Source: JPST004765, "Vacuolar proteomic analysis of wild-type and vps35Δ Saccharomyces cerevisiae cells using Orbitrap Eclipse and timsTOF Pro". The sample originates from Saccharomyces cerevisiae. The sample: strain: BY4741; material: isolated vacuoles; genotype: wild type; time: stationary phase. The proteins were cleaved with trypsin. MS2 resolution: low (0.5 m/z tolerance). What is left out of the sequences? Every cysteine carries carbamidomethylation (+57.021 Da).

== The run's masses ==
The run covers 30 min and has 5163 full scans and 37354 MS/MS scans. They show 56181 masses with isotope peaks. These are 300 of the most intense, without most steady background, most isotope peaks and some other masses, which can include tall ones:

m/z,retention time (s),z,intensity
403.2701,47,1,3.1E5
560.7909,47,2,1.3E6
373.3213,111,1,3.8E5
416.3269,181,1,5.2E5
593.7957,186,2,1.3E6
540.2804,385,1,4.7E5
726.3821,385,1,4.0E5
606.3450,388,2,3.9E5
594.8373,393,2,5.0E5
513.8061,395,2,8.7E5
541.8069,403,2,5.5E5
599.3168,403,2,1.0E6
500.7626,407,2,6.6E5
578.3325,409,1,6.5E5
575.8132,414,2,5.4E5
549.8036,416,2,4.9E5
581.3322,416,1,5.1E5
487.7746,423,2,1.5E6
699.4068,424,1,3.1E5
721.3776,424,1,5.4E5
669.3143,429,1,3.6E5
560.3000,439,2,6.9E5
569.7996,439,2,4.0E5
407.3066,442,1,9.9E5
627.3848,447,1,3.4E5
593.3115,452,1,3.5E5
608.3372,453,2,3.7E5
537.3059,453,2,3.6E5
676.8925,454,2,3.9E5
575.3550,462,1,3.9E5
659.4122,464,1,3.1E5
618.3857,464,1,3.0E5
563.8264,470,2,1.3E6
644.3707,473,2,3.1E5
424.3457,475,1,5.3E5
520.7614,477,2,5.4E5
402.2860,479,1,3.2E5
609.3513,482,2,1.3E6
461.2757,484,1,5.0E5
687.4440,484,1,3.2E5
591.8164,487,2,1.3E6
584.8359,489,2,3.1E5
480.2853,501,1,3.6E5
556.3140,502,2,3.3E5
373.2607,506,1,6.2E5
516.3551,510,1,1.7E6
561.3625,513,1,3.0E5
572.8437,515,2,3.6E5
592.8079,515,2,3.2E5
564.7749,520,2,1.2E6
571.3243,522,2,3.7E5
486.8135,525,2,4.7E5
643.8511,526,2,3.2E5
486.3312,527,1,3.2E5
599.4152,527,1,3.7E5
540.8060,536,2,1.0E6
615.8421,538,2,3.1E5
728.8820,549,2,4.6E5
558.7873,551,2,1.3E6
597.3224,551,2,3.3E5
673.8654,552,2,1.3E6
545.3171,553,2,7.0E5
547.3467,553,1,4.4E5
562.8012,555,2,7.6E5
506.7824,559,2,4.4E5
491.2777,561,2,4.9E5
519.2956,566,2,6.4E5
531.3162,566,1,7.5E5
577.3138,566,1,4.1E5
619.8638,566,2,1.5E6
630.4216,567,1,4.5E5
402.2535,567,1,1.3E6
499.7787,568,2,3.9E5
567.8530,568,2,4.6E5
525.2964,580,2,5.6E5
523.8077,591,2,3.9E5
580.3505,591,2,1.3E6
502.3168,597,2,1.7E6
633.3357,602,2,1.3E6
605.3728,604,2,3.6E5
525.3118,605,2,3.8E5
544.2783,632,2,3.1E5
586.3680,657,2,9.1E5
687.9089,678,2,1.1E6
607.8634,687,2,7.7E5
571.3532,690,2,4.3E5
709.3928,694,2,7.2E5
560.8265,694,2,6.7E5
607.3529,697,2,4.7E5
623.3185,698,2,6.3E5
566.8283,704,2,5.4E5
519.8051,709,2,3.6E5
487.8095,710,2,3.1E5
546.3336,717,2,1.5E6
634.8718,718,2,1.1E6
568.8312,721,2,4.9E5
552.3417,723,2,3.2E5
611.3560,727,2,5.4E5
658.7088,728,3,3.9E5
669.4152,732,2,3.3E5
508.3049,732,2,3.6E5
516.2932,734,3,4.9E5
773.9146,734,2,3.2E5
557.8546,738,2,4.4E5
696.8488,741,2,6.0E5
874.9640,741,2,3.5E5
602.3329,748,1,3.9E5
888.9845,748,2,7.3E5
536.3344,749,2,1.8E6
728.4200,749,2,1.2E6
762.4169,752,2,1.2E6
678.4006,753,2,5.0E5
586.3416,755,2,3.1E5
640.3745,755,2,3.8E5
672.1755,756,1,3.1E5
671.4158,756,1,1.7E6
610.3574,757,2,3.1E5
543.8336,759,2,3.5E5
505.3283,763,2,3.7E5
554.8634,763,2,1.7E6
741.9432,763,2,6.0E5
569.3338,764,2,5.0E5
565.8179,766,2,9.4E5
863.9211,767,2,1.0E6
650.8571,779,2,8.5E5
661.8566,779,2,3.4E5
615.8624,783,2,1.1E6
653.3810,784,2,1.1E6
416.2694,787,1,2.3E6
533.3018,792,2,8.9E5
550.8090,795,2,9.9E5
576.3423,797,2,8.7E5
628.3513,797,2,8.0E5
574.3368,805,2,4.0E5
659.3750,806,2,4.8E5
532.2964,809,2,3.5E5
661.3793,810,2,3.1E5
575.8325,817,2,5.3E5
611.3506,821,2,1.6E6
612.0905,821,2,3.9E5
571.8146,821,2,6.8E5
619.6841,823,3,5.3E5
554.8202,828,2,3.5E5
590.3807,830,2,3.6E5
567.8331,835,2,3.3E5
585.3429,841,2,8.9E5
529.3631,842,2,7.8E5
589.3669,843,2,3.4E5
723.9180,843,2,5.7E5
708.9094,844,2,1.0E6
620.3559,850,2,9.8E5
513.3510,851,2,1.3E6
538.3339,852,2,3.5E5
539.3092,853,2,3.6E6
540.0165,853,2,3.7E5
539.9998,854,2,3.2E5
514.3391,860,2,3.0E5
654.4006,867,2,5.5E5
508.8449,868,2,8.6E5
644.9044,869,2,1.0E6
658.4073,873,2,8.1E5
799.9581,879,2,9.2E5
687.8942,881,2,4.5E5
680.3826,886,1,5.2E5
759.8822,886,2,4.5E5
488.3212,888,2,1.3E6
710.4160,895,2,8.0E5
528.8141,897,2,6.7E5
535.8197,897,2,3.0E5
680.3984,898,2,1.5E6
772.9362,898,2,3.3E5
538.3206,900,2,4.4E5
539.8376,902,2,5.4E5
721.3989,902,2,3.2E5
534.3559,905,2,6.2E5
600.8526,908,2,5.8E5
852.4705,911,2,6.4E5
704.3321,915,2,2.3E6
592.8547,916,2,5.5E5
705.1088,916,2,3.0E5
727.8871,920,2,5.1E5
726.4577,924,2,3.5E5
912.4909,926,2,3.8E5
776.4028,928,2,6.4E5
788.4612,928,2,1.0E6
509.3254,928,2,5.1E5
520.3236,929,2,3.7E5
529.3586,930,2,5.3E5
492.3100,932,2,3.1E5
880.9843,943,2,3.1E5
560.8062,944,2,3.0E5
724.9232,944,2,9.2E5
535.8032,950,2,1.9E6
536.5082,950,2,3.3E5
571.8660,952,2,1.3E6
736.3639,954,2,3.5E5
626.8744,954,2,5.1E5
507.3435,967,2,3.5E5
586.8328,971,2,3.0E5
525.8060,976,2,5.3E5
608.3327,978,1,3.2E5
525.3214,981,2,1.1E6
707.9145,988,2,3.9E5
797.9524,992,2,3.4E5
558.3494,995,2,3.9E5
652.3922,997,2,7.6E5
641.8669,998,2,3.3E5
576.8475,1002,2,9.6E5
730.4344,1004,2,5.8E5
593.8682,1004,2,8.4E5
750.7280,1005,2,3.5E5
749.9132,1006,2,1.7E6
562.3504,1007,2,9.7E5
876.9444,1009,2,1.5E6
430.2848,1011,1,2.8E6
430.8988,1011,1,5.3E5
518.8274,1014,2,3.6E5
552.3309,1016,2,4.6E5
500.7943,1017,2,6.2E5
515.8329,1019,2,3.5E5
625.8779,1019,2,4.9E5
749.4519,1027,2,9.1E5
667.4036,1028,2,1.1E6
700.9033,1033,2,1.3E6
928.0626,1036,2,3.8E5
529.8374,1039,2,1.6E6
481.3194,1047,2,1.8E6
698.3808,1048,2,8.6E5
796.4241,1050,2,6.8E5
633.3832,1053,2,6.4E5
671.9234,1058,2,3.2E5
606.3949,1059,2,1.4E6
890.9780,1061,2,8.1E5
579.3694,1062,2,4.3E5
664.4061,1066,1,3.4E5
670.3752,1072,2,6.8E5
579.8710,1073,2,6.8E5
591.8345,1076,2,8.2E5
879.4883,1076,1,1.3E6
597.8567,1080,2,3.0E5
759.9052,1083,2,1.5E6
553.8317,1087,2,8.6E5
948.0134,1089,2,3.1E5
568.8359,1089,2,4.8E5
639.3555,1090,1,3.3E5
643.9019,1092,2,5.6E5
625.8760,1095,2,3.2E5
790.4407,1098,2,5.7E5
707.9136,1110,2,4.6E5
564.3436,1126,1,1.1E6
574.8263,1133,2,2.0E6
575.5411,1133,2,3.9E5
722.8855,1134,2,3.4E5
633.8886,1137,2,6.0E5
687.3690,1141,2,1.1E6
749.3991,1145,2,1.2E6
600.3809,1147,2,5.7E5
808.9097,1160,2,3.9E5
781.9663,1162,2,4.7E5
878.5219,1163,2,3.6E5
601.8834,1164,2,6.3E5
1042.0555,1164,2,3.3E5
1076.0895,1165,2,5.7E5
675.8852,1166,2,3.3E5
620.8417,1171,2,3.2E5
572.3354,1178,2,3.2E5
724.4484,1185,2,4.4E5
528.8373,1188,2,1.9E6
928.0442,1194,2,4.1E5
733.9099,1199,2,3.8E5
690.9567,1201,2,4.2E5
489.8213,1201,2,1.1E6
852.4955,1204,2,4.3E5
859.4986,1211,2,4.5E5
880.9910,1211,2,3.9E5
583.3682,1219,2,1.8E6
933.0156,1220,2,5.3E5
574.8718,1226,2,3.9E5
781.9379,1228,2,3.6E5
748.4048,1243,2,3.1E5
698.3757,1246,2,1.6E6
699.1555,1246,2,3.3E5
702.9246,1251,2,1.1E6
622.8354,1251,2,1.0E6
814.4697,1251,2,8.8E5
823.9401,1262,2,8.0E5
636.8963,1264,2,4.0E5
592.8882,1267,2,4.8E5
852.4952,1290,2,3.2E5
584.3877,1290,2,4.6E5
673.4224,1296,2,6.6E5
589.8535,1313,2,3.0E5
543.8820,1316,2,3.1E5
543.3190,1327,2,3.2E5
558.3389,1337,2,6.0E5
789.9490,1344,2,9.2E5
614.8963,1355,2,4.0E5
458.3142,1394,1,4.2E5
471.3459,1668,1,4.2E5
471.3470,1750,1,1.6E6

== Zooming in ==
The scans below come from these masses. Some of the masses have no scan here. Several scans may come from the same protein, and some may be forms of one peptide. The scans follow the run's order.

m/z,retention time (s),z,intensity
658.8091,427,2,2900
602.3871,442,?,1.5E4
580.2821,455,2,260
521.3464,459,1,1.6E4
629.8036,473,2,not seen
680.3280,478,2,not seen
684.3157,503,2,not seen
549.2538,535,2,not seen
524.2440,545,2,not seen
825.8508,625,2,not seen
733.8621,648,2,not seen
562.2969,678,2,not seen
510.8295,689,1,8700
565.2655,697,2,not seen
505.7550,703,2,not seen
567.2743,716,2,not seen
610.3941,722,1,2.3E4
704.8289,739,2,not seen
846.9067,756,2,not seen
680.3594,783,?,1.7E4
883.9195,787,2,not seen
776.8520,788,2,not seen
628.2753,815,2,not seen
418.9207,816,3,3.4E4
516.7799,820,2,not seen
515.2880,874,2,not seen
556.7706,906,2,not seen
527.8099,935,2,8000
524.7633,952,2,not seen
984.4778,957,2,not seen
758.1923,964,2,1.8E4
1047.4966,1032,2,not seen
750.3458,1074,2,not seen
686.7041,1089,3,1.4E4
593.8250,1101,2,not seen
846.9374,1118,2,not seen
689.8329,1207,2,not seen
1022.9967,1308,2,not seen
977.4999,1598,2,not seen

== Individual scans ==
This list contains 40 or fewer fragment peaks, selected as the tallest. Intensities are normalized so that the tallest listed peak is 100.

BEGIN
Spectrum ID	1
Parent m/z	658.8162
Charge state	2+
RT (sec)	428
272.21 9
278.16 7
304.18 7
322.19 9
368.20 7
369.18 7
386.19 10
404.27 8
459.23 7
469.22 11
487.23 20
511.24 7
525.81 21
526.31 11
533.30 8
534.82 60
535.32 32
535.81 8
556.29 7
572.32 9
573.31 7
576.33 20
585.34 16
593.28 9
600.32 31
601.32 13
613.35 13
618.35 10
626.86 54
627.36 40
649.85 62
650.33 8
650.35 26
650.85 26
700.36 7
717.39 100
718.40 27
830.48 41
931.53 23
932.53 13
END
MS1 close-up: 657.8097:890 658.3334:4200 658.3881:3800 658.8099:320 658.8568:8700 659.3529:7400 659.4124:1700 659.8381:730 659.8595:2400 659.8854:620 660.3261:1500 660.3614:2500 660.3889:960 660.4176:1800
Leading candidate: M(ox)THTLPSEQTR
Estimated probability: 99%
Protein: Repressible alkaline phosphatase (PHO8, P11491)
Explained peaks: b3-H2O+ at 368.20, b3+ at 386.19, y3+ at 404.27, a4+ at 459.23, b4-H2O+ at 469.22, b4+ at 487.23, y9-H2O++ at 525.81, y4+ at 533.30, y9++ at 534.82, y10-H2O++ at 576.33, y10++ at 585.34, b5+ at 600.32, b5+ 13C at 601.32, precursor-H2O++ at 649.85, y6-NH3+ at 700.36, y6+ at 717.39, y6+ 13C at 718.40, y7+ at 830.48, y8+ at 931.53, y8+ 13C at 932.53

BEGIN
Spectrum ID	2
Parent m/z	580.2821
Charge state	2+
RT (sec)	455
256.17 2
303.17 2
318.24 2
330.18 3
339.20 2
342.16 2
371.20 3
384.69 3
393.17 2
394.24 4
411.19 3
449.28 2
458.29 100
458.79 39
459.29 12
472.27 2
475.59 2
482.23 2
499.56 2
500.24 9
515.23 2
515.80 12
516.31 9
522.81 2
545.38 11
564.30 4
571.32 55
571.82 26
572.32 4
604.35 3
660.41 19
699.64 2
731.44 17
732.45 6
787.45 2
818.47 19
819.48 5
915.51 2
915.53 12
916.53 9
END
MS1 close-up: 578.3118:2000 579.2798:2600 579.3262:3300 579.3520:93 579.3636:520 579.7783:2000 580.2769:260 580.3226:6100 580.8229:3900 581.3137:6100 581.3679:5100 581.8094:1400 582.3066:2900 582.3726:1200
Leading candidate: EDPSADELRK
Estimated probability: 99%
Protein: Ribosome-associated molecular chaperone SSB2 (SSB2, P40150) (or a close relative)
Explained peaks: y2+ at 303.17, b3+ at 342.16, b4-H2O+ at 411.19, y8++ at 458.29, a5+ at 472.27, b5-H2O+ at 482.23, b5+ at 500.24, y9++ at 515.80, y4+ at 545.38, precursor-H2O++ at 571.32, y5+ at 660.41, y6+ at 731.44, y6+ 13C at 732.45, y7+ at 818.47, y7+ 13C at 819.48, y8+ at 915.53

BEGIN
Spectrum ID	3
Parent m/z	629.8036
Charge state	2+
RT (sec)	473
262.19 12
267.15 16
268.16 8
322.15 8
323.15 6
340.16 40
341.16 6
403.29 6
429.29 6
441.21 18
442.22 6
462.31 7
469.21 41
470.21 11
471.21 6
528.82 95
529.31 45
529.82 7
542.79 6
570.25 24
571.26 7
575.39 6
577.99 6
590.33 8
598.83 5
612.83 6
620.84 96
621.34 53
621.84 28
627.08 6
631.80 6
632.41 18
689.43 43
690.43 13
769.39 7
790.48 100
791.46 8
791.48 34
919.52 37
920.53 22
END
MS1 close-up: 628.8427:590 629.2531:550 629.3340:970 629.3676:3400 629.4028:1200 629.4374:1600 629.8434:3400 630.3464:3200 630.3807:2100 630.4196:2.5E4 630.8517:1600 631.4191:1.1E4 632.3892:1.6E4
Leading candidate: SDHETGGLVTSR
Estimated probability: 99%
Protein: Repressible alkaline phosphatase (PHO8, P11491)
Explained peaks: y2+ at 262.19, b3-H2O+ at 322.15, b3+ at 340.16, a4+ at 441.21, y4+ at 462.31, b4+ at 469.21, b4+ 13C at 470.21, y10++ at 528.82, b11++ at 542.79, b5+ at 570.25, b5+ 13C at 571.26, y5+ at 575.39, precursor-H2O++ at 620.84, y6+ at 632.41, y7+ at 689.43, y7+ 13C at 690.43, a8+ at 769.39, y8+ at 790.48, y8+ 13C at 791.46, y9+ at 919.52, y9+ 13C at 920.53

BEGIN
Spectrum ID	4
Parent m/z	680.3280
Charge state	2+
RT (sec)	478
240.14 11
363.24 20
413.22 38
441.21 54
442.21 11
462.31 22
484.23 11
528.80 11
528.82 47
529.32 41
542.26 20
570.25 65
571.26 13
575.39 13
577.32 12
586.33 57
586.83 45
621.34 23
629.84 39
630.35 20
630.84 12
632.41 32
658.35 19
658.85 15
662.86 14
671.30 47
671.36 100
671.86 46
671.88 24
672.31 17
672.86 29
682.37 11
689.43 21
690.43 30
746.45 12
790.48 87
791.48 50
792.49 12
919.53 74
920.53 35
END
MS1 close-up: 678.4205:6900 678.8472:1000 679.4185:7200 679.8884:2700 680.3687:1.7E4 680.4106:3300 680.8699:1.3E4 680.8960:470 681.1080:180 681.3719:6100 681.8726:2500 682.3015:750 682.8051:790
Against scan 3, the neutral mass is about 101.05 Da heavier. Shared peaks include that scan's y4+, y5+, y6+, y7+, y8+, y9+ and y10++. Moved by the same mass: that scan's b3+ to 441.21 (b4+ here), b4+ to 570.25 (b5+ here), y2+ to 363.24 (y3+ here).
Leading candidate: TSDHETGGLVTSR
Estimated probability: 99%
Protein: Repressible alkaline phosphatase (PHO8, P11491)
Explained peaks: y3+ at 363.24, a4+ at 413.22, b4+ at 441.21, b4+ 13C at 442.21, y4+ at 462.31, y10++ at 528.82, a5+ at 542.26, b5+ at 570.25, b5+ 13C at 571.26, y5+ at 575.39, y11-H2O++ at 577.32, y11++ at 586.33, y12++ at 629.84, y6+ at 632.41, precursor-H2O++ at 671.36, y7+ at 689.43, y8+ at 790.48, y8+ 13C at 791.48, y9+ at 919.53, y9+ 13C at 920.53

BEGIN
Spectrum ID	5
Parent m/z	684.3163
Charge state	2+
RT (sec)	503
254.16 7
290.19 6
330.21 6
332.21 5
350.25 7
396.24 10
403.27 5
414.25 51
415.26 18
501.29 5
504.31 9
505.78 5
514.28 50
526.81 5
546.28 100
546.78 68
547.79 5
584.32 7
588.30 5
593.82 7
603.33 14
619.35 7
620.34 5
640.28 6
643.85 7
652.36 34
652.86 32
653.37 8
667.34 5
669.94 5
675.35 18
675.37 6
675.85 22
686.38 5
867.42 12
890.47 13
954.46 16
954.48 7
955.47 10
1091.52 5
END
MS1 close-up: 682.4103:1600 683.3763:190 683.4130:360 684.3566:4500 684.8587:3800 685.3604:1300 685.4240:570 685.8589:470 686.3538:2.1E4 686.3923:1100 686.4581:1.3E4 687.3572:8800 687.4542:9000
Leading candidate: YIHSTM(ox)DTLDR
Estimated probability: 99%
Protein: Probable aminopeptidase YDR415C (YDR415C, Q04033)
Explained peaks: y2+ at 290.19, b3-H2O+ at 396.24, y3+ at 403.27, b3+ at 414.25, b3+ 13C at 415.26, b4+ at 501.29, y4+ at 504.31, y9++ at 546.28, b5-H2O+ at 584.32, y10-H2O++ at 593.82, y5+ at 619.35, precursor-H2O++ at 675.35, y7+ at 867.42, y8+ at 954.46, y9+ at 1091.52

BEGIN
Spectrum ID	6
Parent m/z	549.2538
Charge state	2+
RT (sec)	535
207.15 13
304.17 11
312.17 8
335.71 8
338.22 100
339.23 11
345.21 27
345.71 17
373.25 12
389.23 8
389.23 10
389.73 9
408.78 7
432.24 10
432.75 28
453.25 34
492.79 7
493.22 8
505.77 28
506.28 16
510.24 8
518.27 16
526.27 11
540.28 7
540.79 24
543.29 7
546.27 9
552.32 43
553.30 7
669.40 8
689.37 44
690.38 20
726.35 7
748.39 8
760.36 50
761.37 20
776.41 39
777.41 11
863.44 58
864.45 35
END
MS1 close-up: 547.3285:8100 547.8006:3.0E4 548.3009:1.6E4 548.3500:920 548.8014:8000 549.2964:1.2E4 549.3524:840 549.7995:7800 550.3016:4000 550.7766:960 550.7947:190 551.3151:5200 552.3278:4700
Leading candidate: SFSSHVDYR
Estimated probability: 99%
Protein: Repressible alkaline phosphatase (PHO8, P11491)
Explained peaks: a2+ at 207.15, b3-H2O+ at 304.17, y2+ at 338.22, y5++ at 345.21, y7++ at 432.24, y3+ at 453.25, y8++ at 505.77, a5+ at 518.27, precursor-H2O++ at 540.28, b5+ at 546.27, y4+ at 552.32, y4+ 13C at 553.30, y5+ at 689.37, y5+ 13C at 690.38, b7+ at 760.36, b7+ 13C at 761.37, y6+ at 776.41, y6+ 13C at 777.41, y7+ at 863.44, y7+ 13C at 864.45

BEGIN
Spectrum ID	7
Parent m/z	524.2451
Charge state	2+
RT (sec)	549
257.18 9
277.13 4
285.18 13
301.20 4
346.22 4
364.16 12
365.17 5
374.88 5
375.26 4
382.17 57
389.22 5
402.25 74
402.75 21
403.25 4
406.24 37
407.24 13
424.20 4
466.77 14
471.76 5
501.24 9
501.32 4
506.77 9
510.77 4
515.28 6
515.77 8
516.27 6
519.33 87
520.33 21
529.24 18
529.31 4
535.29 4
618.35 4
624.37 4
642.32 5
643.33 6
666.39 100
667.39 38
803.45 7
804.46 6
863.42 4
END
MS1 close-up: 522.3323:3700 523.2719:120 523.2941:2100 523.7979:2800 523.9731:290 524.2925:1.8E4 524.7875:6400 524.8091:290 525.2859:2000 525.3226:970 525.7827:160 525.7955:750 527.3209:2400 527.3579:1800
Leading candidate: DEHFIGSSR
Estimated probability: 99%
Protein: Repressible alkaline phosphatase (PHO8, P11491)
Explained peaks: b3-H2O+ at 364.16, b3+ at 382.17, y4-NH3+ at 389.22, y7++ at 402.25, y4+ at 406.24, y4+ 13C at 407.24, y8++ at 466.77, a4+ or y5-H2O+ at 501.24, precursor-H2O++ at 515.28, y5+ at 519.33, y5+ 13C at 520.33, b4+ at 529.24, b5-H2O+ at 624.37, b5+ at 642.32, y6+ at 666.39, y6+ 13C at 667.39, y7+ at 803.45

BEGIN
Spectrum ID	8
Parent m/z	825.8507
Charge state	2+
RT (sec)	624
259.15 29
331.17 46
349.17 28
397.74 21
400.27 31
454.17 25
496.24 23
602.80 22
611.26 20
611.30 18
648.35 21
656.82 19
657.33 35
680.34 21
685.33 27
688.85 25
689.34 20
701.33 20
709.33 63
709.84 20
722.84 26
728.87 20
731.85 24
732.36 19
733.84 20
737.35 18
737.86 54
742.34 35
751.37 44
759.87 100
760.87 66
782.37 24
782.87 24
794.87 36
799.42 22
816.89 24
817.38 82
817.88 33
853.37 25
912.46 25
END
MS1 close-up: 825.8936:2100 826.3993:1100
Leading candidate: STSGNTHLGGQDFDTN
Estimated probability: 99%
Protein: Ribosome-associated molecular chaperone SSB2 (SSB2, P40150) (or a close relative)
Explained peaks: y3-H2O+ at 331.17, y3+ at 349.17, y4+ at 496.24, y11++ at 602.80, y5+ at 611.26, a7+ at 657.33, b7+ at 685.33, b14++ at 709.33, y14++ at 731.85, b15++ at 759.87, y15++ at 782.37, precursor-H2O++ at 816.89, y8+ at 853.37, b10+ at 912.46

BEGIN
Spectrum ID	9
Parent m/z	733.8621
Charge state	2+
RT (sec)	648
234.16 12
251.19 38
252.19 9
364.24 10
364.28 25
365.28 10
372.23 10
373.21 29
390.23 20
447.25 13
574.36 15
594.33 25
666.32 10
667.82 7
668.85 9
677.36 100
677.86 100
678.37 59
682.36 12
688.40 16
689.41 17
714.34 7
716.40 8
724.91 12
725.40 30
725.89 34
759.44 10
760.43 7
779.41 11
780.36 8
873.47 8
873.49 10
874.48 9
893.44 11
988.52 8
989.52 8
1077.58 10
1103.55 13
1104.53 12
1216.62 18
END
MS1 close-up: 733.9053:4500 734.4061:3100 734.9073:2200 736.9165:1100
Leading candidate: IHLDDNANAIQDK
Estimated probability: 99%
Protein: Repressible alkaline phosphatase (PHO8, P11491)
Explained peaks: b2-NH3+ at 234.16, b2+ at 251.19, b3+ at 364.28, y3-H2O+ at 372.23, y3-NH3+ at 373.21, y3+ at 390.23, b8++ at 447.25, y5+ at 574.36, b5+ at 594.33, y12++ at 677.36, y6+ at 688.40, precursor-H2O++ at 724.91, y7+ at 759.44, b7+ at 779.41, y8+ at 873.49, b8+ at 893.44, y9+ at 988.52, b10+ at 1077.58, y10+ at 1103.55, y11+ at 1216.62

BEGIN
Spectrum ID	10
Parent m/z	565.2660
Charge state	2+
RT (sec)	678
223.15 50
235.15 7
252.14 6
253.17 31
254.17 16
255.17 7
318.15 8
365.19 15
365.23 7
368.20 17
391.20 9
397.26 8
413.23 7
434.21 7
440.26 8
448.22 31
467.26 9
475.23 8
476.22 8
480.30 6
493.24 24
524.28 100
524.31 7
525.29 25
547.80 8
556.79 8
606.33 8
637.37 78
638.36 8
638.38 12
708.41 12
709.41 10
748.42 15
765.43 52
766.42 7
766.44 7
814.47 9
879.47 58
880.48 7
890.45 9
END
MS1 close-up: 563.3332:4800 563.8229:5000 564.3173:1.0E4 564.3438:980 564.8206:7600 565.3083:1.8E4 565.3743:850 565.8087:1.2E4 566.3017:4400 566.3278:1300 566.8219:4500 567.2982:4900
Leading candidate: SYNGAIGVDPH
Estimated probability: 99%
Protein: Repressible alkaline phosphatase (PHO8, P11491)
Explained peaks: a2+ at 223.15, y2-H2O+ at 235.15, y2+ at 253.17, b3+ at 365.19, y3+ at 368.20, y9++ at 440.26, y4+ at 467.26, b5-H2O+ at 475.23, b5+ at 493.24, y5+ at 524.28, b6+ at 606.33, y6+ at 637.37, y6+ 13C at 638.36, y7+ at 708.41, y8+ at 765.43, y8+ 13C at 766.42, y9+ at 879.47, y9+ 13C at 880.48

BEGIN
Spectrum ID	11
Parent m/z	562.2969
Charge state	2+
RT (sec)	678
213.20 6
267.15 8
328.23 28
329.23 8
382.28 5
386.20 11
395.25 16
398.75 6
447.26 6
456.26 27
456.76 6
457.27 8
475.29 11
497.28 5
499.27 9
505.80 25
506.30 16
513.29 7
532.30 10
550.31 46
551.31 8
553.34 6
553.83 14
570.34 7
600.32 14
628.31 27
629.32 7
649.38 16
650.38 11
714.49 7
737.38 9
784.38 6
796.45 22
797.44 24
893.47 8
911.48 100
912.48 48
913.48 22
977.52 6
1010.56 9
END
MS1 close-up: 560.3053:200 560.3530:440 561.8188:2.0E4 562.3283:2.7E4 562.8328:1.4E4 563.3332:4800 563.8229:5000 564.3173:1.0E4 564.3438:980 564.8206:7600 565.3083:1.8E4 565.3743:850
Leading candidate: LVDFVHEHK
Estimated probability: 99%
Protein: Repressible alkaline phosphatase (PHO8, P11491)
Explained peaks: b2+ at 213.20, y2-NH3+ at 267.15, b3+ at 328.23, y3-H2O+ at 395.25, y6++ at 398.75, y7++ at 456.26, b4+ at 475.29, y8++ at 505.80, y4-H2O+ at 532.30, y4+ at 550.31, y4+ 13C at 551.31, precursor-H2O++ at 553.34, y5+ at 649.38, y6+ at 796.45, y7-H2O+ at 893.47, y7+ at 911.48, y7+ 13C at 912.48, b8+ at 977.52, y8+ at 1010.56

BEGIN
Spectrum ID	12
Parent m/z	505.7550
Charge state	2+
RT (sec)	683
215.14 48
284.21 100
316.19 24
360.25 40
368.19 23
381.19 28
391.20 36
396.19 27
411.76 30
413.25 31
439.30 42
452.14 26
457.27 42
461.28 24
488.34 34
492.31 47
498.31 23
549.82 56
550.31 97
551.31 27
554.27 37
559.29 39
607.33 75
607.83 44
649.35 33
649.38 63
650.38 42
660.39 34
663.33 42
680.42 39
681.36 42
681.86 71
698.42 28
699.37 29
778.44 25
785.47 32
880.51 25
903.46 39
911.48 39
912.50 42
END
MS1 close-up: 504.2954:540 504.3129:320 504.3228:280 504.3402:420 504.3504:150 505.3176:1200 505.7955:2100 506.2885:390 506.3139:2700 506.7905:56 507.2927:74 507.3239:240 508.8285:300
Against scan 11, this peptide measures about 113.08 Da lighter. The peaks in common include that scan's y4+, y5+ and y7+. Moved by the same mass: scan 11's b3+ to 215.14 (b2+ here).
Leading candidate: VDFVHEHK
Estimated probability: 99%
Protein: Repressible alkaline phosphatase (PHO8, P11491)
Explained peaks: b2+ at 215.14, y2+ at 284.21, y5-H2O++ at 316.19, y3-NH3+ at 396.19, y3+ at 413.25, b4+ at 461.28, y4+ at 550.31, y4+ 13C at 551.31, y5+ at 649.38, a6+ at 699.37, y6-H2O+ at 778.44, y7+ at 911.48

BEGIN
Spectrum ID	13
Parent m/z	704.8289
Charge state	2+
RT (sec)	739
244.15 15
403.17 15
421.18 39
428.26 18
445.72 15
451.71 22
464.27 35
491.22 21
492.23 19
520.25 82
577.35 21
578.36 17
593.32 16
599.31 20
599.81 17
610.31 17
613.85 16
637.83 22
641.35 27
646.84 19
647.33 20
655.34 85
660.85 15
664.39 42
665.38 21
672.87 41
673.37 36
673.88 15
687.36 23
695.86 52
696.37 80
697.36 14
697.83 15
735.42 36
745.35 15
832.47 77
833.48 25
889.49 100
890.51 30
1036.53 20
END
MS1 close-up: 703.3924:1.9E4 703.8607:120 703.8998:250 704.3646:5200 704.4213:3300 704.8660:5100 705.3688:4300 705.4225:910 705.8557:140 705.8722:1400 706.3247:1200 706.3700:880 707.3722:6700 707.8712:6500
Leading candidate: VTDGM(ox)GPASLSMAR
Estimated probability: 99%
Protein: Repressible alkaline phosphatase (PHO8, P11491)
Explained peaks: y9++ at 445.72, y4+ at 464.27, b5+ at 520.25, y5+ or b6+ at 577.35, y6-NH3+ at 647.33, y13++ at 655.34, y6+ at 664.39, y6+ 13C at 665.38, precursor-H2O++ at 695.86, y7+ at 735.42, b8+ at 745.35, y8+ at 832.47, y8+ 13C at 833.48, y9+ at 889.49, y9+ 13C at 890.51, y10+ at 1036.53

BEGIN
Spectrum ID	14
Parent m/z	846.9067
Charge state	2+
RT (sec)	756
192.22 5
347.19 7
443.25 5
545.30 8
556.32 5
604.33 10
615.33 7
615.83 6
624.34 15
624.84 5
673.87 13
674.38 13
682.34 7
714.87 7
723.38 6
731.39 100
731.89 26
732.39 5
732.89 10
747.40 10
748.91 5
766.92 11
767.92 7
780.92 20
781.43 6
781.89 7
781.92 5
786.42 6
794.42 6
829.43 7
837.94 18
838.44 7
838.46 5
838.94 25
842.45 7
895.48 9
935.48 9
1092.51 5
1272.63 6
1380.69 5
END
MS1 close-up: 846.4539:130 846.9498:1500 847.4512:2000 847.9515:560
Leading candidate: AQIGWTTHGHSAVDVN
Estimated probability: 99%
Protein: Repressible alkaline phosphatase (PHO8, P11491)
Explained peaks: y3+ at 347.19, b10++ at 545.30, b5+ at 556.32, y6+ at 604.33, b12++ at 624.34, b13++ at 673.87, y7-H2O+ at 723.38, b14++ at 731.39, y14++ at 747.40, b15++ at 780.92, y8-NH3+ at 781.43, precursor-H2O++ at 837.94, b8+ at 895.48, y9+ at 935.48, y13+ at 1380.69

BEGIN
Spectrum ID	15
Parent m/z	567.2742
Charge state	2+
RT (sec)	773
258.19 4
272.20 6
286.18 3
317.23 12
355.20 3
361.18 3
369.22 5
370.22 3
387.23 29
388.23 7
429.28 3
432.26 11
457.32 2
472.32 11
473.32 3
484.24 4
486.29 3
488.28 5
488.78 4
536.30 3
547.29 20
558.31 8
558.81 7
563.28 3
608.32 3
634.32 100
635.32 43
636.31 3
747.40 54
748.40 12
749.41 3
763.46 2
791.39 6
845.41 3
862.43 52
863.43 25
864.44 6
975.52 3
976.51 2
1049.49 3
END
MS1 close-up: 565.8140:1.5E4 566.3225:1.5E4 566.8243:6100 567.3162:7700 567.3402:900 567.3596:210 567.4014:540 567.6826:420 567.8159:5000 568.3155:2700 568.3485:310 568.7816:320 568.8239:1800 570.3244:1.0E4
Leading candidate: TGLDISDDARA
Estimated probability: 99%
Protein: Ribosome-associated molecular chaperone SSB2 (SSB2, P40150) (or a close relative)
Explained peaks: b3+ at 272.20, y3+ at 317.23, b4-H2O+ at 369.22, b4+ at 387.23, b4+ 13C at 388.23, y4+ at 432.26, a5+ at 472.32, y9++ at 488.28, y5+ at 547.29, precursor-H2O++ at 558.31, y6+ at 634.32, y6+ 13C at 635.32, y7+ at 747.40, y7+ 13C at 748.40, y8-NH3+ at 845.41, y8+ at 862.43, y8+ 13C at 863.43, y9+ at 975.52, y9+ 13C at 976.51

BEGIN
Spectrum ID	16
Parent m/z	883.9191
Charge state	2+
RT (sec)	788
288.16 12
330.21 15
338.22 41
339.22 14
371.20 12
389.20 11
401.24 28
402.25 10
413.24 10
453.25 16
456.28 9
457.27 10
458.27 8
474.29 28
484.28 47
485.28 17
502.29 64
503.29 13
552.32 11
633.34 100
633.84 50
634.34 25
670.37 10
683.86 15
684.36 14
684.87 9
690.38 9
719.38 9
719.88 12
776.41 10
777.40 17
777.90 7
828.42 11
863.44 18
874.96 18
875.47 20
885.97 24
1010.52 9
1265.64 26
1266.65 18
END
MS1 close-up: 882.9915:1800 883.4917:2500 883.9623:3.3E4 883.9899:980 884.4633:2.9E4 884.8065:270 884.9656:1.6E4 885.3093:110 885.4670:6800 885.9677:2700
Against scan 6, the neutral mass is about 669.33 Da heavier. The peaks in common include that scan's y2+, y3+, y4+, y6+ and y7+.
Leading candidate: ITDATPASFSSHVDYR
Estimated probability: 99%
Protein: Repressible alkaline phosphatase (PHO8, P11491)
Explained peaks: b3+ at 330.21, y2+ at 338.22, b4+ at 401.24, b4+ 13C at 402.25, y3+ at 453.25, a5+ at 474.29, b5-H2O+ at 484.28, b5-H2O+ 13C at 485.28, b5+ at 502.29, b5+ 13C at 503.29, y4+ at 552.32, y11++ at 633.34, b7+ at 670.37, y12++ at 683.86, y13++ at 719.38, y6+ at 776.41, y7+ at 863.44, precursor-H2O++ at 874.96, y8+ at 1010.52, y11+ at 1265.64, y11+ 13C at 1266.65

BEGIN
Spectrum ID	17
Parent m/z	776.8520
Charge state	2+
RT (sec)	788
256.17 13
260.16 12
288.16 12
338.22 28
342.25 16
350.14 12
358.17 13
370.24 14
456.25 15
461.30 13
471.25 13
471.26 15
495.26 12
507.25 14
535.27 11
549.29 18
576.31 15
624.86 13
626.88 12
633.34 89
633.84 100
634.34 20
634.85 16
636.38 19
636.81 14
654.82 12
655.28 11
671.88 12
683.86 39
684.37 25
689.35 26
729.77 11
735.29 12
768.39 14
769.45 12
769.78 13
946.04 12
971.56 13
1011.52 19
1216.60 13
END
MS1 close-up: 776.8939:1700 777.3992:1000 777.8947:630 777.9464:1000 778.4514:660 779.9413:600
Relative to scan 16, this peptide measures about 214.13 Da lighter. Shared peaks include scan 16's y2+, y11++ and y12++. Shifted by that mass: that scan's b5+ to 288.16 (b3+ here), b7+ to 456.25 (b5+ here).
Leading candidate: DATPASFSSHVDYR
Estimated probability: 60%
Protein: Repressible alkaline phosphatase (PHO8, P11491), if the peptide is right
Explained peaks: a3+ at 260.16, b3+ at 288.16, y2+ at 338.22, b5+ at 456.25, y4-NH3+ at 535.27, y9++ at 549.29, y11++ at 633.34, y12++ at 683.86, y5+ at 689.35

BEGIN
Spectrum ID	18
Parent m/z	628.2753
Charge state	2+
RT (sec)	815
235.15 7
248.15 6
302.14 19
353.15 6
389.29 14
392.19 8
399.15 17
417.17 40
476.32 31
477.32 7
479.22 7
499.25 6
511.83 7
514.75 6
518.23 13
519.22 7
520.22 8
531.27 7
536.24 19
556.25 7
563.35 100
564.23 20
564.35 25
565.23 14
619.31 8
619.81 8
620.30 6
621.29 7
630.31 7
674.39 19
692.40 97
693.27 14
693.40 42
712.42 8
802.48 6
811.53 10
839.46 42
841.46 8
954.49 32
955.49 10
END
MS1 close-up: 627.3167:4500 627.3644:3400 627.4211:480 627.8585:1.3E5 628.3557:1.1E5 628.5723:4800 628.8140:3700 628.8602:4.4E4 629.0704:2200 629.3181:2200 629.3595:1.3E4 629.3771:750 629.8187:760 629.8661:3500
Leading candidate: DGEDFESSLTR
Estimated probability: 99%
Protein: Ribosome-associated molecular chaperone SSB2 (SSB2, P40150) (or a close relative)
Explained peaks: b3+ at 302.14, y3+ at 389.29, b4-H2O+ at 399.15, b4+ at 417.17, y4+ at 476.32, y4+ 13C at 477.32, a5+ at 536.24, y5+ at 563.35, b5+ at 564.23, precursor-H2O++ at 619.31, y6-H2O+ at 674.39, y6+ at 692.40, b6+ at 693.27, y7+ at 839.46, y8+ at 954.49, y8+ 13C at 955.49

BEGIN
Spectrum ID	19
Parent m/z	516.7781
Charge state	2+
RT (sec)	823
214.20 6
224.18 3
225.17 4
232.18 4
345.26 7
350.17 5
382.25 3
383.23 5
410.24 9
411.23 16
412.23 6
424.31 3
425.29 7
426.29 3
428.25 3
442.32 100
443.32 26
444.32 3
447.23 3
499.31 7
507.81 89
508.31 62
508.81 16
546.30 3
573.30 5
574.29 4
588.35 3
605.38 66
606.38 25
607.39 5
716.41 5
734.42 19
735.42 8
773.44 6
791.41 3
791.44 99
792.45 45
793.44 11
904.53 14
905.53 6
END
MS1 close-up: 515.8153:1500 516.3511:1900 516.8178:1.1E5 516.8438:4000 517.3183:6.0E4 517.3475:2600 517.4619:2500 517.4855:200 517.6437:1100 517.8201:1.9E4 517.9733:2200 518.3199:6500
Leading candidate: QLGEYPLGR
Estimated probability: 99%
Protein: Repressible alkaline phosphatase (PHO8, P11491)
Explained peaks: b2-H2O+ at 224.18, b2-NH3+ at 225.17, y2+ at 232.18, y3+ at 345.26, b4-H2O+ at 410.24, b4-NH3+ at 411.23, b4-NH3+ 13C at 412.23, y4-H2O+ at 424.31, y4-NH3+ at 425.29, b4+ at 428.25, y4+ at 442.32, y4+ 13C at 443.32, precursor-H2O++ at 507.81, b5-H2O+ at 573.30, y5-NH3+ at 588.35, y5+ at 605.38, y5+ 13C at 606.38, y6-H2O+ at 716.41, y6+ at 734.42, y6+ 13C at 735.42, y7+ at 791.44, y7+ 13C at 792.45, y8+ at 904.53, y8+ 13C at 905.53

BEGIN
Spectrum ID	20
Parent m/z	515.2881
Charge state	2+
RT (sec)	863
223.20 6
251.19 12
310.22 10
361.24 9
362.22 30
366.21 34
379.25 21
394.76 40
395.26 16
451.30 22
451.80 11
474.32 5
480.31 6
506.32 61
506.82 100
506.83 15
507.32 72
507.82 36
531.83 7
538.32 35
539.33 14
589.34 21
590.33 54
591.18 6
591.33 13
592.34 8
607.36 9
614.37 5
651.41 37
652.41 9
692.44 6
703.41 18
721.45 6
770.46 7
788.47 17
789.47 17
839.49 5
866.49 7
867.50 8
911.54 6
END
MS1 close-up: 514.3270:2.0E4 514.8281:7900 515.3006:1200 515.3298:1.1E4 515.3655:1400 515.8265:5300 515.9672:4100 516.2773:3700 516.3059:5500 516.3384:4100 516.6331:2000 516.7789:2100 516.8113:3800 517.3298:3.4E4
Leading candidate: QLHIDLYK
Estimated probability: 99%
Protein: Co-chaperone protein SBA1 (SBA1, P28707)
Explained peaks: y2+ at 310.22, b3-H2O+ at 361.24, b3-NH3+ at 362.22, b3+ at 379.25, y6++ at 394.76, y7++ at 451.30, b4-H2O+ at 474.32, precursor-H2O++ at 506.32, y4+ at 538.32, y4+ 13C at 539.33, b5-H2O+ at 589.34, b5-NH3+ at 590.33, b5-NH3+ 13C at 591.18, b5+ at 607.36, y5+ at 651.41, y5+ 13C at 652.41, a6+ at 692.44, b6-NH3+ at 703.41, y6-H2O+ at 770.46, y6+ at 788.47, b7-NH3+ at 866.49

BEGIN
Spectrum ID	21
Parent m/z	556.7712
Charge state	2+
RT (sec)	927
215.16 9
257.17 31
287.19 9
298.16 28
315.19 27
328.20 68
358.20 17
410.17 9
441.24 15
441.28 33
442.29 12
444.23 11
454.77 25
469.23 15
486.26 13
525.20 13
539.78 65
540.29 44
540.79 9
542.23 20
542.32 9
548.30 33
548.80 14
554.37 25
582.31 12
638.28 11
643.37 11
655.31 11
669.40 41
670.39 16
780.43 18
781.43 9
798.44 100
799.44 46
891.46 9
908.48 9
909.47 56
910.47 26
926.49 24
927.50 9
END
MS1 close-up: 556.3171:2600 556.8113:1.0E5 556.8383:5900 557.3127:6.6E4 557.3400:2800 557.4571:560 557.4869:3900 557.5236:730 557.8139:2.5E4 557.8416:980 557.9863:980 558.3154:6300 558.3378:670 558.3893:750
Leading candidate: WQEDLIATH
Estimated probability: 99%
Protein: Repressible alkaline phosphatase (PHO8, P11491)
Explained peaks: y2+ at 257.17, a2+ at 287.19, b2-NH3+ at 298.16, b2+ at 315.19, y3+ at 328.20, y4+ at 441.28, y4+ 13C at 442.29, b3+ at 444.23, b4-NH3+ at 542.23, y5+ at 554.37, b5-NH3+ at 655.31, y6+ at 669.40, y6+ 13C at 670.39, y7-H2O+ at 780.43, y7-H2O+ 13C at 781.43, y7+ at 798.44, y7+ 13C at 799.44, y8-H2O+ at 908.48, y8-NH3+ at 909.47, y8-NH3+ 13C at 910.47, y8+ at 926.49, y8+ 13C at 927.50

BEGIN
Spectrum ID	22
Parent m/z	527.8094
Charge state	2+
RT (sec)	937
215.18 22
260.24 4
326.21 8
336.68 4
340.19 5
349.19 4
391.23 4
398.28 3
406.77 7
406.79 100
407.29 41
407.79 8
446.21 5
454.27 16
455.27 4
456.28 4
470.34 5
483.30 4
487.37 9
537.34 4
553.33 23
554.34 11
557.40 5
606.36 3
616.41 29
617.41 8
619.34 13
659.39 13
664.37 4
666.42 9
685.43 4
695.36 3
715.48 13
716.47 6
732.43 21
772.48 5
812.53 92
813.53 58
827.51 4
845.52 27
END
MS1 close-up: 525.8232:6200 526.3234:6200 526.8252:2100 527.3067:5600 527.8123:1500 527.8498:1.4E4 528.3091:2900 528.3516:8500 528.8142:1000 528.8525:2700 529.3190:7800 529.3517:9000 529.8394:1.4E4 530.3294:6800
Leading candidate: LEPVEQVLK
Estimated probability: 99%
Protein: Ribosome-associated molecular chaperone SSB2 (SSB2, P40150) (or a close relative)
Explained peaks: a2+ at 215.18, y2+ at 260.24, b3+ at 340.19, y7++ at 406.79, y4-NH3+ at 470.34, y4+ at 487.37, y5+ at 616.41, y5+ 13C at 617.41, y6+ at 715.48, y6+ 13C at 716.47, y7+ at 812.53, y7+ 13C at 813.53

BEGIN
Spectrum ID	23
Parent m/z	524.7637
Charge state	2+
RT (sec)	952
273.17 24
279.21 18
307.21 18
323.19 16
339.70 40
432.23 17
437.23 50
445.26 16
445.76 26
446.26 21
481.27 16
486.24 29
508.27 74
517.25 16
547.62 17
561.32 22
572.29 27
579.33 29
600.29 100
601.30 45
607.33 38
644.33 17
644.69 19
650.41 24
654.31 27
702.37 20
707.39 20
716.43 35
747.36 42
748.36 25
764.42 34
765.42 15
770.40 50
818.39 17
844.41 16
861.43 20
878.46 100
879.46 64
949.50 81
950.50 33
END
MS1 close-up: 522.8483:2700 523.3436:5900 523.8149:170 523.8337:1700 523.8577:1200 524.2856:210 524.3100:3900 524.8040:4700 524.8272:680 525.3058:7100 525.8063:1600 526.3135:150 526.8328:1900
Leading candidate: VANGQHYFL
Estimated probability: 99%
Protein: Co-chaperone protein SBA1 (SBA1, P28707)
Explained peaks: y2+ at 279.21, y4-H2O+ at 561.32, y4+ at 579.33, b6+ at 607.33, y5+ at 707.39, y6+ at 764.42, y6+ 13C at 765.42, b7+ at 770.40, y7-NH3+ at 861.43, y7+ at 878.46, y7+ 13C at 879.46, y8+ at 949.50, y8+ 13C at 950.50

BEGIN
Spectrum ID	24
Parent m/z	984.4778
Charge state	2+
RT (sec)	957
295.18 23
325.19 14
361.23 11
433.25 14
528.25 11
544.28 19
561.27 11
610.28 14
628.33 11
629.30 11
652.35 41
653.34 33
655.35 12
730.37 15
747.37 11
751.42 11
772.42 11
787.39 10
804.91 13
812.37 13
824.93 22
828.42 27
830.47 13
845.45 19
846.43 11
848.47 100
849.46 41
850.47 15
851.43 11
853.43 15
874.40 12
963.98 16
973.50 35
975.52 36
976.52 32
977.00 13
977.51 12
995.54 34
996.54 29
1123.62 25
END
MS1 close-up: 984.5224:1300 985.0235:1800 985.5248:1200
Leading candidate: VSDNQTTVQFPVYQGER
Estimated probability: 90%
Protein: Ribosome-associated molecular chaperone SSB2 (SSB2, P40150)
Explained peaks: y3+ at 361.23, b5+ at 544.28, b6-NH3+ at 628.33, y5+ at 652.35, y6+ at 751.42, b8-NH3+ at 828.42, y7-H2O+ at 830.47, b8+ at 845.45, b8+ 13C at 846.43, y7+ at 848.47, y7+ 13C at 849.46, b9+ at 973.50, precursor-H2O++ at 975.52, y8+ at 995.54, y9+ at 1123.62

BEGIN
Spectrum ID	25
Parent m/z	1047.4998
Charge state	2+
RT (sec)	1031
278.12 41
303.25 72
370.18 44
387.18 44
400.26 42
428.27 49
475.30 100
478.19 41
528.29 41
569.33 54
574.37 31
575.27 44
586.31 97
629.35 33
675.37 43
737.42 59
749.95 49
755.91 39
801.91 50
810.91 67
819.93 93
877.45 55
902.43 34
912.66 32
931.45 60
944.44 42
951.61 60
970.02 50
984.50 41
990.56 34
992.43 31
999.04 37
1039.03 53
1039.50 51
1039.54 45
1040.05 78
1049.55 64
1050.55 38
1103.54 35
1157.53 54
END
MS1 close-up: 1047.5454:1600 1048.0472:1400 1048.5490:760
Leading candidate: DLIDEAQSNGWQYVGDRK
Estimated probability: 90%
Protein: Repressible alkaline phosphatase (PHO8, P11491)
Explained peaks: y2+ at 303.25, y4+ at 475.30, y5+ at 574.37, b5+ at 586.31, y6+ at 737.42

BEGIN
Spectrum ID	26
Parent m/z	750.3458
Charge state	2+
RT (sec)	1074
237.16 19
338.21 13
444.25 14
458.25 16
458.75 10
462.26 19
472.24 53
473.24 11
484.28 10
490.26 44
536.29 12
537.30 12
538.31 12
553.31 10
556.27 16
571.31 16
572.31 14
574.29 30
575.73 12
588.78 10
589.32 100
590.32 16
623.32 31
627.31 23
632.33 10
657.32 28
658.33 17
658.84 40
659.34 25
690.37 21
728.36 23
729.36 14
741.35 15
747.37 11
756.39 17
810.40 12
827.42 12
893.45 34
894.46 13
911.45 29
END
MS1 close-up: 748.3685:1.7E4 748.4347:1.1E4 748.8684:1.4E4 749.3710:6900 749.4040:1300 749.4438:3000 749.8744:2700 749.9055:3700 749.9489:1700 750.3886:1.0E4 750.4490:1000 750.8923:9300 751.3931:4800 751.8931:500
Leading candidate: SSDSLVTDSAAGATAF
Estimated probability: 90%
Protein: Repressible alkaline phosphatase (PHO8, P11491)
Explained peaks: y2+ at 237.16, y3+ at 338.21, a5+ at 462.26, b5-H2O+ at 472.24, b5-H2O+ 13C at 473.24, b5+ at 490.26, y6+ at 537.30, b6-H2O+ at 571.31, b6+ at 589.32, b7+ at 690.37, precursor-H2O++ at 741.35, y9+ at 810.40, y10+ at 911.45

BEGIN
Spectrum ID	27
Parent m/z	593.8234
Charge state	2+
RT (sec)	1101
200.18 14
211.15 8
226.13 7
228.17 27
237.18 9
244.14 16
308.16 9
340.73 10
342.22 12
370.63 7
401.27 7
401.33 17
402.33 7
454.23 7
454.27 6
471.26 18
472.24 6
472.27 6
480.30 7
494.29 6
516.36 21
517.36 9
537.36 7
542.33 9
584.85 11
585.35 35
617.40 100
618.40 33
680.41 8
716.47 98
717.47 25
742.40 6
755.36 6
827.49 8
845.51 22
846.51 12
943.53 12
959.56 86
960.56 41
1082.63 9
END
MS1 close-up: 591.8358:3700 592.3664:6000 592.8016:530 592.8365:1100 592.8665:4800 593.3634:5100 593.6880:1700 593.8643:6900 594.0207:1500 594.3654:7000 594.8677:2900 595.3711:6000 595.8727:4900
Leading candidate: NLNEVTDLIR
Estimated probability: 99%
Protein: Repressible alkaline phosphatase (PHO8, P11491)
Explained peaks: a2+ at 200.18, b2-NH3+ at 211.15, b2+ at 228.17, b3+ at 342.22, y3+ at 401.33, y3+ 13C at 402.33, b4-NH3+ at 454.23, b4+ at 471.26, b4+ 13C at 472.24, y8++ at 480.30, y4+ at 516.36, y4+ 13C at 517.36, a5+ at 542.33, precursor-H2O++ at 584.85, y5+ at 617.40, y5+ 13C at 618.40, y6+ at 716.47, y6+ 13C at 717.47, y7-H2O+ at 827.49, y7+ at 845.51, y7+ 13C at 846.51, y8+ at 959.56, y8+ 13C at 960.56

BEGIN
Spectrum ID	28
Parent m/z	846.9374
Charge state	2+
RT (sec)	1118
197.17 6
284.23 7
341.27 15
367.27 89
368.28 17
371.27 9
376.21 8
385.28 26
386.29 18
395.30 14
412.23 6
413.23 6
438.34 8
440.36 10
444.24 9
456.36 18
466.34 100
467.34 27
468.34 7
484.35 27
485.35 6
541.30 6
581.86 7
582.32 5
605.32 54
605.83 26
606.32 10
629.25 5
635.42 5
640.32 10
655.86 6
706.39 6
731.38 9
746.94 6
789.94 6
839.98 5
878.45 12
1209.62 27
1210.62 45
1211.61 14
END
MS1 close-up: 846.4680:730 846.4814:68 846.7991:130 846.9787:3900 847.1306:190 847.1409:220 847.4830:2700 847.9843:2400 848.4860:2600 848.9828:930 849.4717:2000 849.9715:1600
Leading candidate: AVITVPAYFNDAQRQ
Estimated probability: 90%
Protein: Ribosome-associated molecular chaperone SSB2 (SSB2, P40150) (or a close relative)
Explained peaks: b3+ at 284.23, b4-H2O+ at 367.27, b4-H2O+ 13C at 368.28, b4+ at 385.28, y3-H2O+ at 413.23, a5+ at 456.36, b5-H2O+ at 466.34, b5-H2O+ 13C at 467.34, b5+ at 484.35, y10++ at 605.32, b7-NH3+ at 635.42, y6+ at 731.38, y7+ at 878.45, y10+ at 1209.62

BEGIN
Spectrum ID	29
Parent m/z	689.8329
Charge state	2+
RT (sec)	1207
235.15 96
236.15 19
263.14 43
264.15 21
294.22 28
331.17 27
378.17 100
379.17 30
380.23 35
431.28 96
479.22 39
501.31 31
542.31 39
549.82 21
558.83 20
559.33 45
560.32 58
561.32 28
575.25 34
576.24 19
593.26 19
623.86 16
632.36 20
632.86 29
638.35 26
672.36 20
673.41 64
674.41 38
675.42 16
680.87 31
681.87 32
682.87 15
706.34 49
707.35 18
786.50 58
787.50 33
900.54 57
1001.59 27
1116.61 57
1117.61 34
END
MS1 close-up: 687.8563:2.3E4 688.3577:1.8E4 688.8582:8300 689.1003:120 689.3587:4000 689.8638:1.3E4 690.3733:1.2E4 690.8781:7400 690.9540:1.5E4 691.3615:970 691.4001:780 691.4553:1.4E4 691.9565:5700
Leading candidate: DFDTNLLEHFK
Estimated probability: 99%
Protein: Ribosome-associated molecular chaperone SSB2 (SSB2, P40150) (or a close relative)
Explained peaks: a2+ at 235.15, b2+ at 263.14, y2+ at 294.22, b3+ at 378.17, b3+ 13C at 379.17, y3+ at 431.28, b4+ at 479.22, y8++ at 501.31, y9-H2O++ at 549.82, y9++ at 558.83, y4+ at 560.32, y4+ 13C at 561.32, b5-H2O+ at 575.25, b5+ at 593.26, y10++ at 632.36, y5+ at 673.41, precursor-H2O++ at 680.87, b6+ at 706.34, b6+ 13C at 707.35, y6+ at 786.50, y6+ 13C at 787.50, y7+ at 900.54, y8+ at 1001.59, y9+ at 1116.61, y9+ 13C at 1117.61

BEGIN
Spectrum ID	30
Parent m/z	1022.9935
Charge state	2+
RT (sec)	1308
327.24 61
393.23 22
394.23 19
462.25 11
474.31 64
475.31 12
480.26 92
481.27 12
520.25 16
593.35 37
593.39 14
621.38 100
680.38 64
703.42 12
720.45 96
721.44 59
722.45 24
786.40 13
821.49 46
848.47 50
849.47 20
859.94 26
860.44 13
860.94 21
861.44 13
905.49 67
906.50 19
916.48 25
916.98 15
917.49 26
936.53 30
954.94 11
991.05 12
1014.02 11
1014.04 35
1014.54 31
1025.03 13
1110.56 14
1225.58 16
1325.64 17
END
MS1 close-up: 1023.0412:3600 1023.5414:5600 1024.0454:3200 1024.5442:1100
Leading candidate: NVIFFVTDGM(ox)GPASLSM(ox)AR
Estimated probability: 99%
Protein: Repressible alkaline phosphatase (PHO8, P11491)
Explained peaks: b3+ at 327.24, y3+ at 393.23, y4-H2O+ at 462.25, b4+ at 474.31, b4+ 13C at 475.31, y4+ at 480.26, y4+ 13C at 481.27, y5+ at 593.35, b5+ at 621.38, y6+ at 680.38, b6-NH3+ at 703.42, b6+ at 720.45, b6+ 13C at 721.44, y15++ at 786.40, b7+ at 821.49, y8+ at 848.47, y8+ 13C at 849.47, y16++ at 859.94, y9+ at 905.49, y9+ 13C at 906.50, y17++ at 916.48, b8+ at 936.53, precursor-H2O++ at 1014.04, y13+ at 1325.64

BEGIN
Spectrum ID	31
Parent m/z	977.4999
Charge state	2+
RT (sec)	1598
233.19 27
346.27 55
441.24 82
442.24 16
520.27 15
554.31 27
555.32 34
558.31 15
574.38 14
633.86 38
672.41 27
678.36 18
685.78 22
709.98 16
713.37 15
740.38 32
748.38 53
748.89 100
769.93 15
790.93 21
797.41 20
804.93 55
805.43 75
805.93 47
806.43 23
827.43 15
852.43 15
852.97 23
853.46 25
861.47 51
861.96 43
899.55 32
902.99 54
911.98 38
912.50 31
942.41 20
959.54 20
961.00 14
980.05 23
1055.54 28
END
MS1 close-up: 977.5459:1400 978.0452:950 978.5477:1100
Leading candidate: SFNQHVNDLPIDDILTL
Estimated probability: 99%
Protein: Repressible alkaline phosphatase (PHO8, P11491)
Explained peaks: y2+ at 233.19, y3+ at 346.27, y5+ at 574.38, b6+ at 713.37, b13++ at 748.38, b14++ at 804.93, b7+ at 827.43, b15++ at 861.47, y8+ at 899.55, b16++ at 911.98, b8+ at 942.41, b9+ at 1055.54

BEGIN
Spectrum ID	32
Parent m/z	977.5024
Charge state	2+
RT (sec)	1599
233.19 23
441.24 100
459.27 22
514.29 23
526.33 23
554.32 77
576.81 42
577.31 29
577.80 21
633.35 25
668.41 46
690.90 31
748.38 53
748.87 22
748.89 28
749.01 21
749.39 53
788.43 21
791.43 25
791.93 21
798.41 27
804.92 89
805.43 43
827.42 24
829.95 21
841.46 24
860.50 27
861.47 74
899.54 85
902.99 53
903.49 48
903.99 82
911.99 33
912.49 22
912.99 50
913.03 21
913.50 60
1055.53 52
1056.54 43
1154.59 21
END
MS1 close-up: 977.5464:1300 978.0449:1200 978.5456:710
The same precursor as scan 31 and at about the same time. The peaks in common include that scan's b7+, b9+, b13++, b14++, b15++, b16++, y2+ and y8+.
Leading candidate: SFNQHVNDLPIDDILTL
Estimated probability: 99%
Protein: Repressible alkaline phosphatase (PHO8, P11491)
Explained peaks: y2+ at 233.19, y4+ or b4-H2O+ at 459.27, b10++ at 576.81, b11++ at 633.35, b12++ at 690.90, b13++ at 748.38, b14++ at 804.92, b7+ at 827.42, y15++ at 860.50, b15++ at 861.47, y8+ at 899.54, b16++ at 911.99, b9+ at 1055.53, b9+ 13C at 1056.54

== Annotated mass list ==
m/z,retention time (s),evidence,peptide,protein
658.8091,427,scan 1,M(ox)THTLPSEQTR,PHO8
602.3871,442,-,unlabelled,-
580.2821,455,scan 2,EDPSADELRK,SSB2 (or a close relative)
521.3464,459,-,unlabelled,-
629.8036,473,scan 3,SDHETGGLVTSR,PHO8
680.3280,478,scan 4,TSDHETGGLVTSR,PHO8
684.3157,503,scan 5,YIHSTM(ox)DTLDR,YDR415C
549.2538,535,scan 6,SFSSHVDYR,PHO8
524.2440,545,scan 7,DEHFIGSSR,PHO8
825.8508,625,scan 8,STSGNTHLGGQDFDTN,SSB2 (or a close relative)
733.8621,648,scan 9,IHLDDNANAIQDK,PHO8
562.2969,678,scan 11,LVDFVHEHK,PHO8
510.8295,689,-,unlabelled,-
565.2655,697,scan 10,SYNGAIGVDPH,PHO8
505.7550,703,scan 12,VDFVHEHK,PHO8
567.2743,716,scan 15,TGLDISDDARA,SSB2 (or a close relative)
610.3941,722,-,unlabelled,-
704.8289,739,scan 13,VTDGM(ox)GPASLSMAR,PHO8
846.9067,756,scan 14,AQIGWTTHGHSAVDVN,PHO8
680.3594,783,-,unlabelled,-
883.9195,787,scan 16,ITDATPASFSSHVDYR,PHO8
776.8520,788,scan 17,DATPASFSSHVDYR (uncertain),"PHO8, if the peptide is right"
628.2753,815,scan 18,DGEDFESSLTR,SSB2 (or a close relative)
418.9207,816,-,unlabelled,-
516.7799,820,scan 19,QLGEYPLGR,PHO8
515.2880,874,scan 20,QLHIDLYK,SBA1
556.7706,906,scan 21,WQEDLIATH,PHO8
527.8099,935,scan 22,LEPVEQVLK,SSB2 (or a close relative)
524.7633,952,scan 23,VANGQHYFL,SBA1
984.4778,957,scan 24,VSDNQTTVQFPVYQGER,SSB2
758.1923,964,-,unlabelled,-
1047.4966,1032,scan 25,DLIDEAQSNGWQYVGDRK,PHO8
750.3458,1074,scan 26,SSDSLVTDSAAGATAF,PHO8
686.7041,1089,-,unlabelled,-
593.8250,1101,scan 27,NLNEVTDLIR,PHO8
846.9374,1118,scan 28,AVITVPAYFNDAQRQ,SSB2 (or a close relative)
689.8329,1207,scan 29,DFDTNLLEHFK,SSB2 (or a close relative)
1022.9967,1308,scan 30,NVIFFVTDGM(ox)GPASLSM(ox)AR,PHO8
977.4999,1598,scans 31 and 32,SFNQHVNDLPIDDILTL,PHO8

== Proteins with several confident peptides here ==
- Scans 1, 3, 4, 6, 7, 9, 10, 11, 12, 13, 14, 16, 19, 21, 25, 26, 27, 30, 31 and 32: 19 peptides of Repressible alkaline phosphatase (PHO8, P11491). These scans cover residues 2-12, 68-112, 115-130, 136-146, 172-205, 239-256, 371-383, 413-421, 454-466, 475-490 and 528-537 of its 566 residues. Scan 17 may belong here too.
- Scans 2, 8, 15, 18, 22, 24, 28 and 29: 8 peptides of Ribosome-associated molecular chaperone SSB2 (SSB2, P40150). These scans cover residues 144-158, 224-245, 252-262, 292-302, 317-325, 435-451 and 588-597 of its 613 residues. 7 of the peptides could also come from a close relative.
- Scans 20 and 23: 2 peptides of Co-chaperone protein SBA1 (SBA1, P28707). These scans cover residues 66-73 and 84-92 of its 216 residues.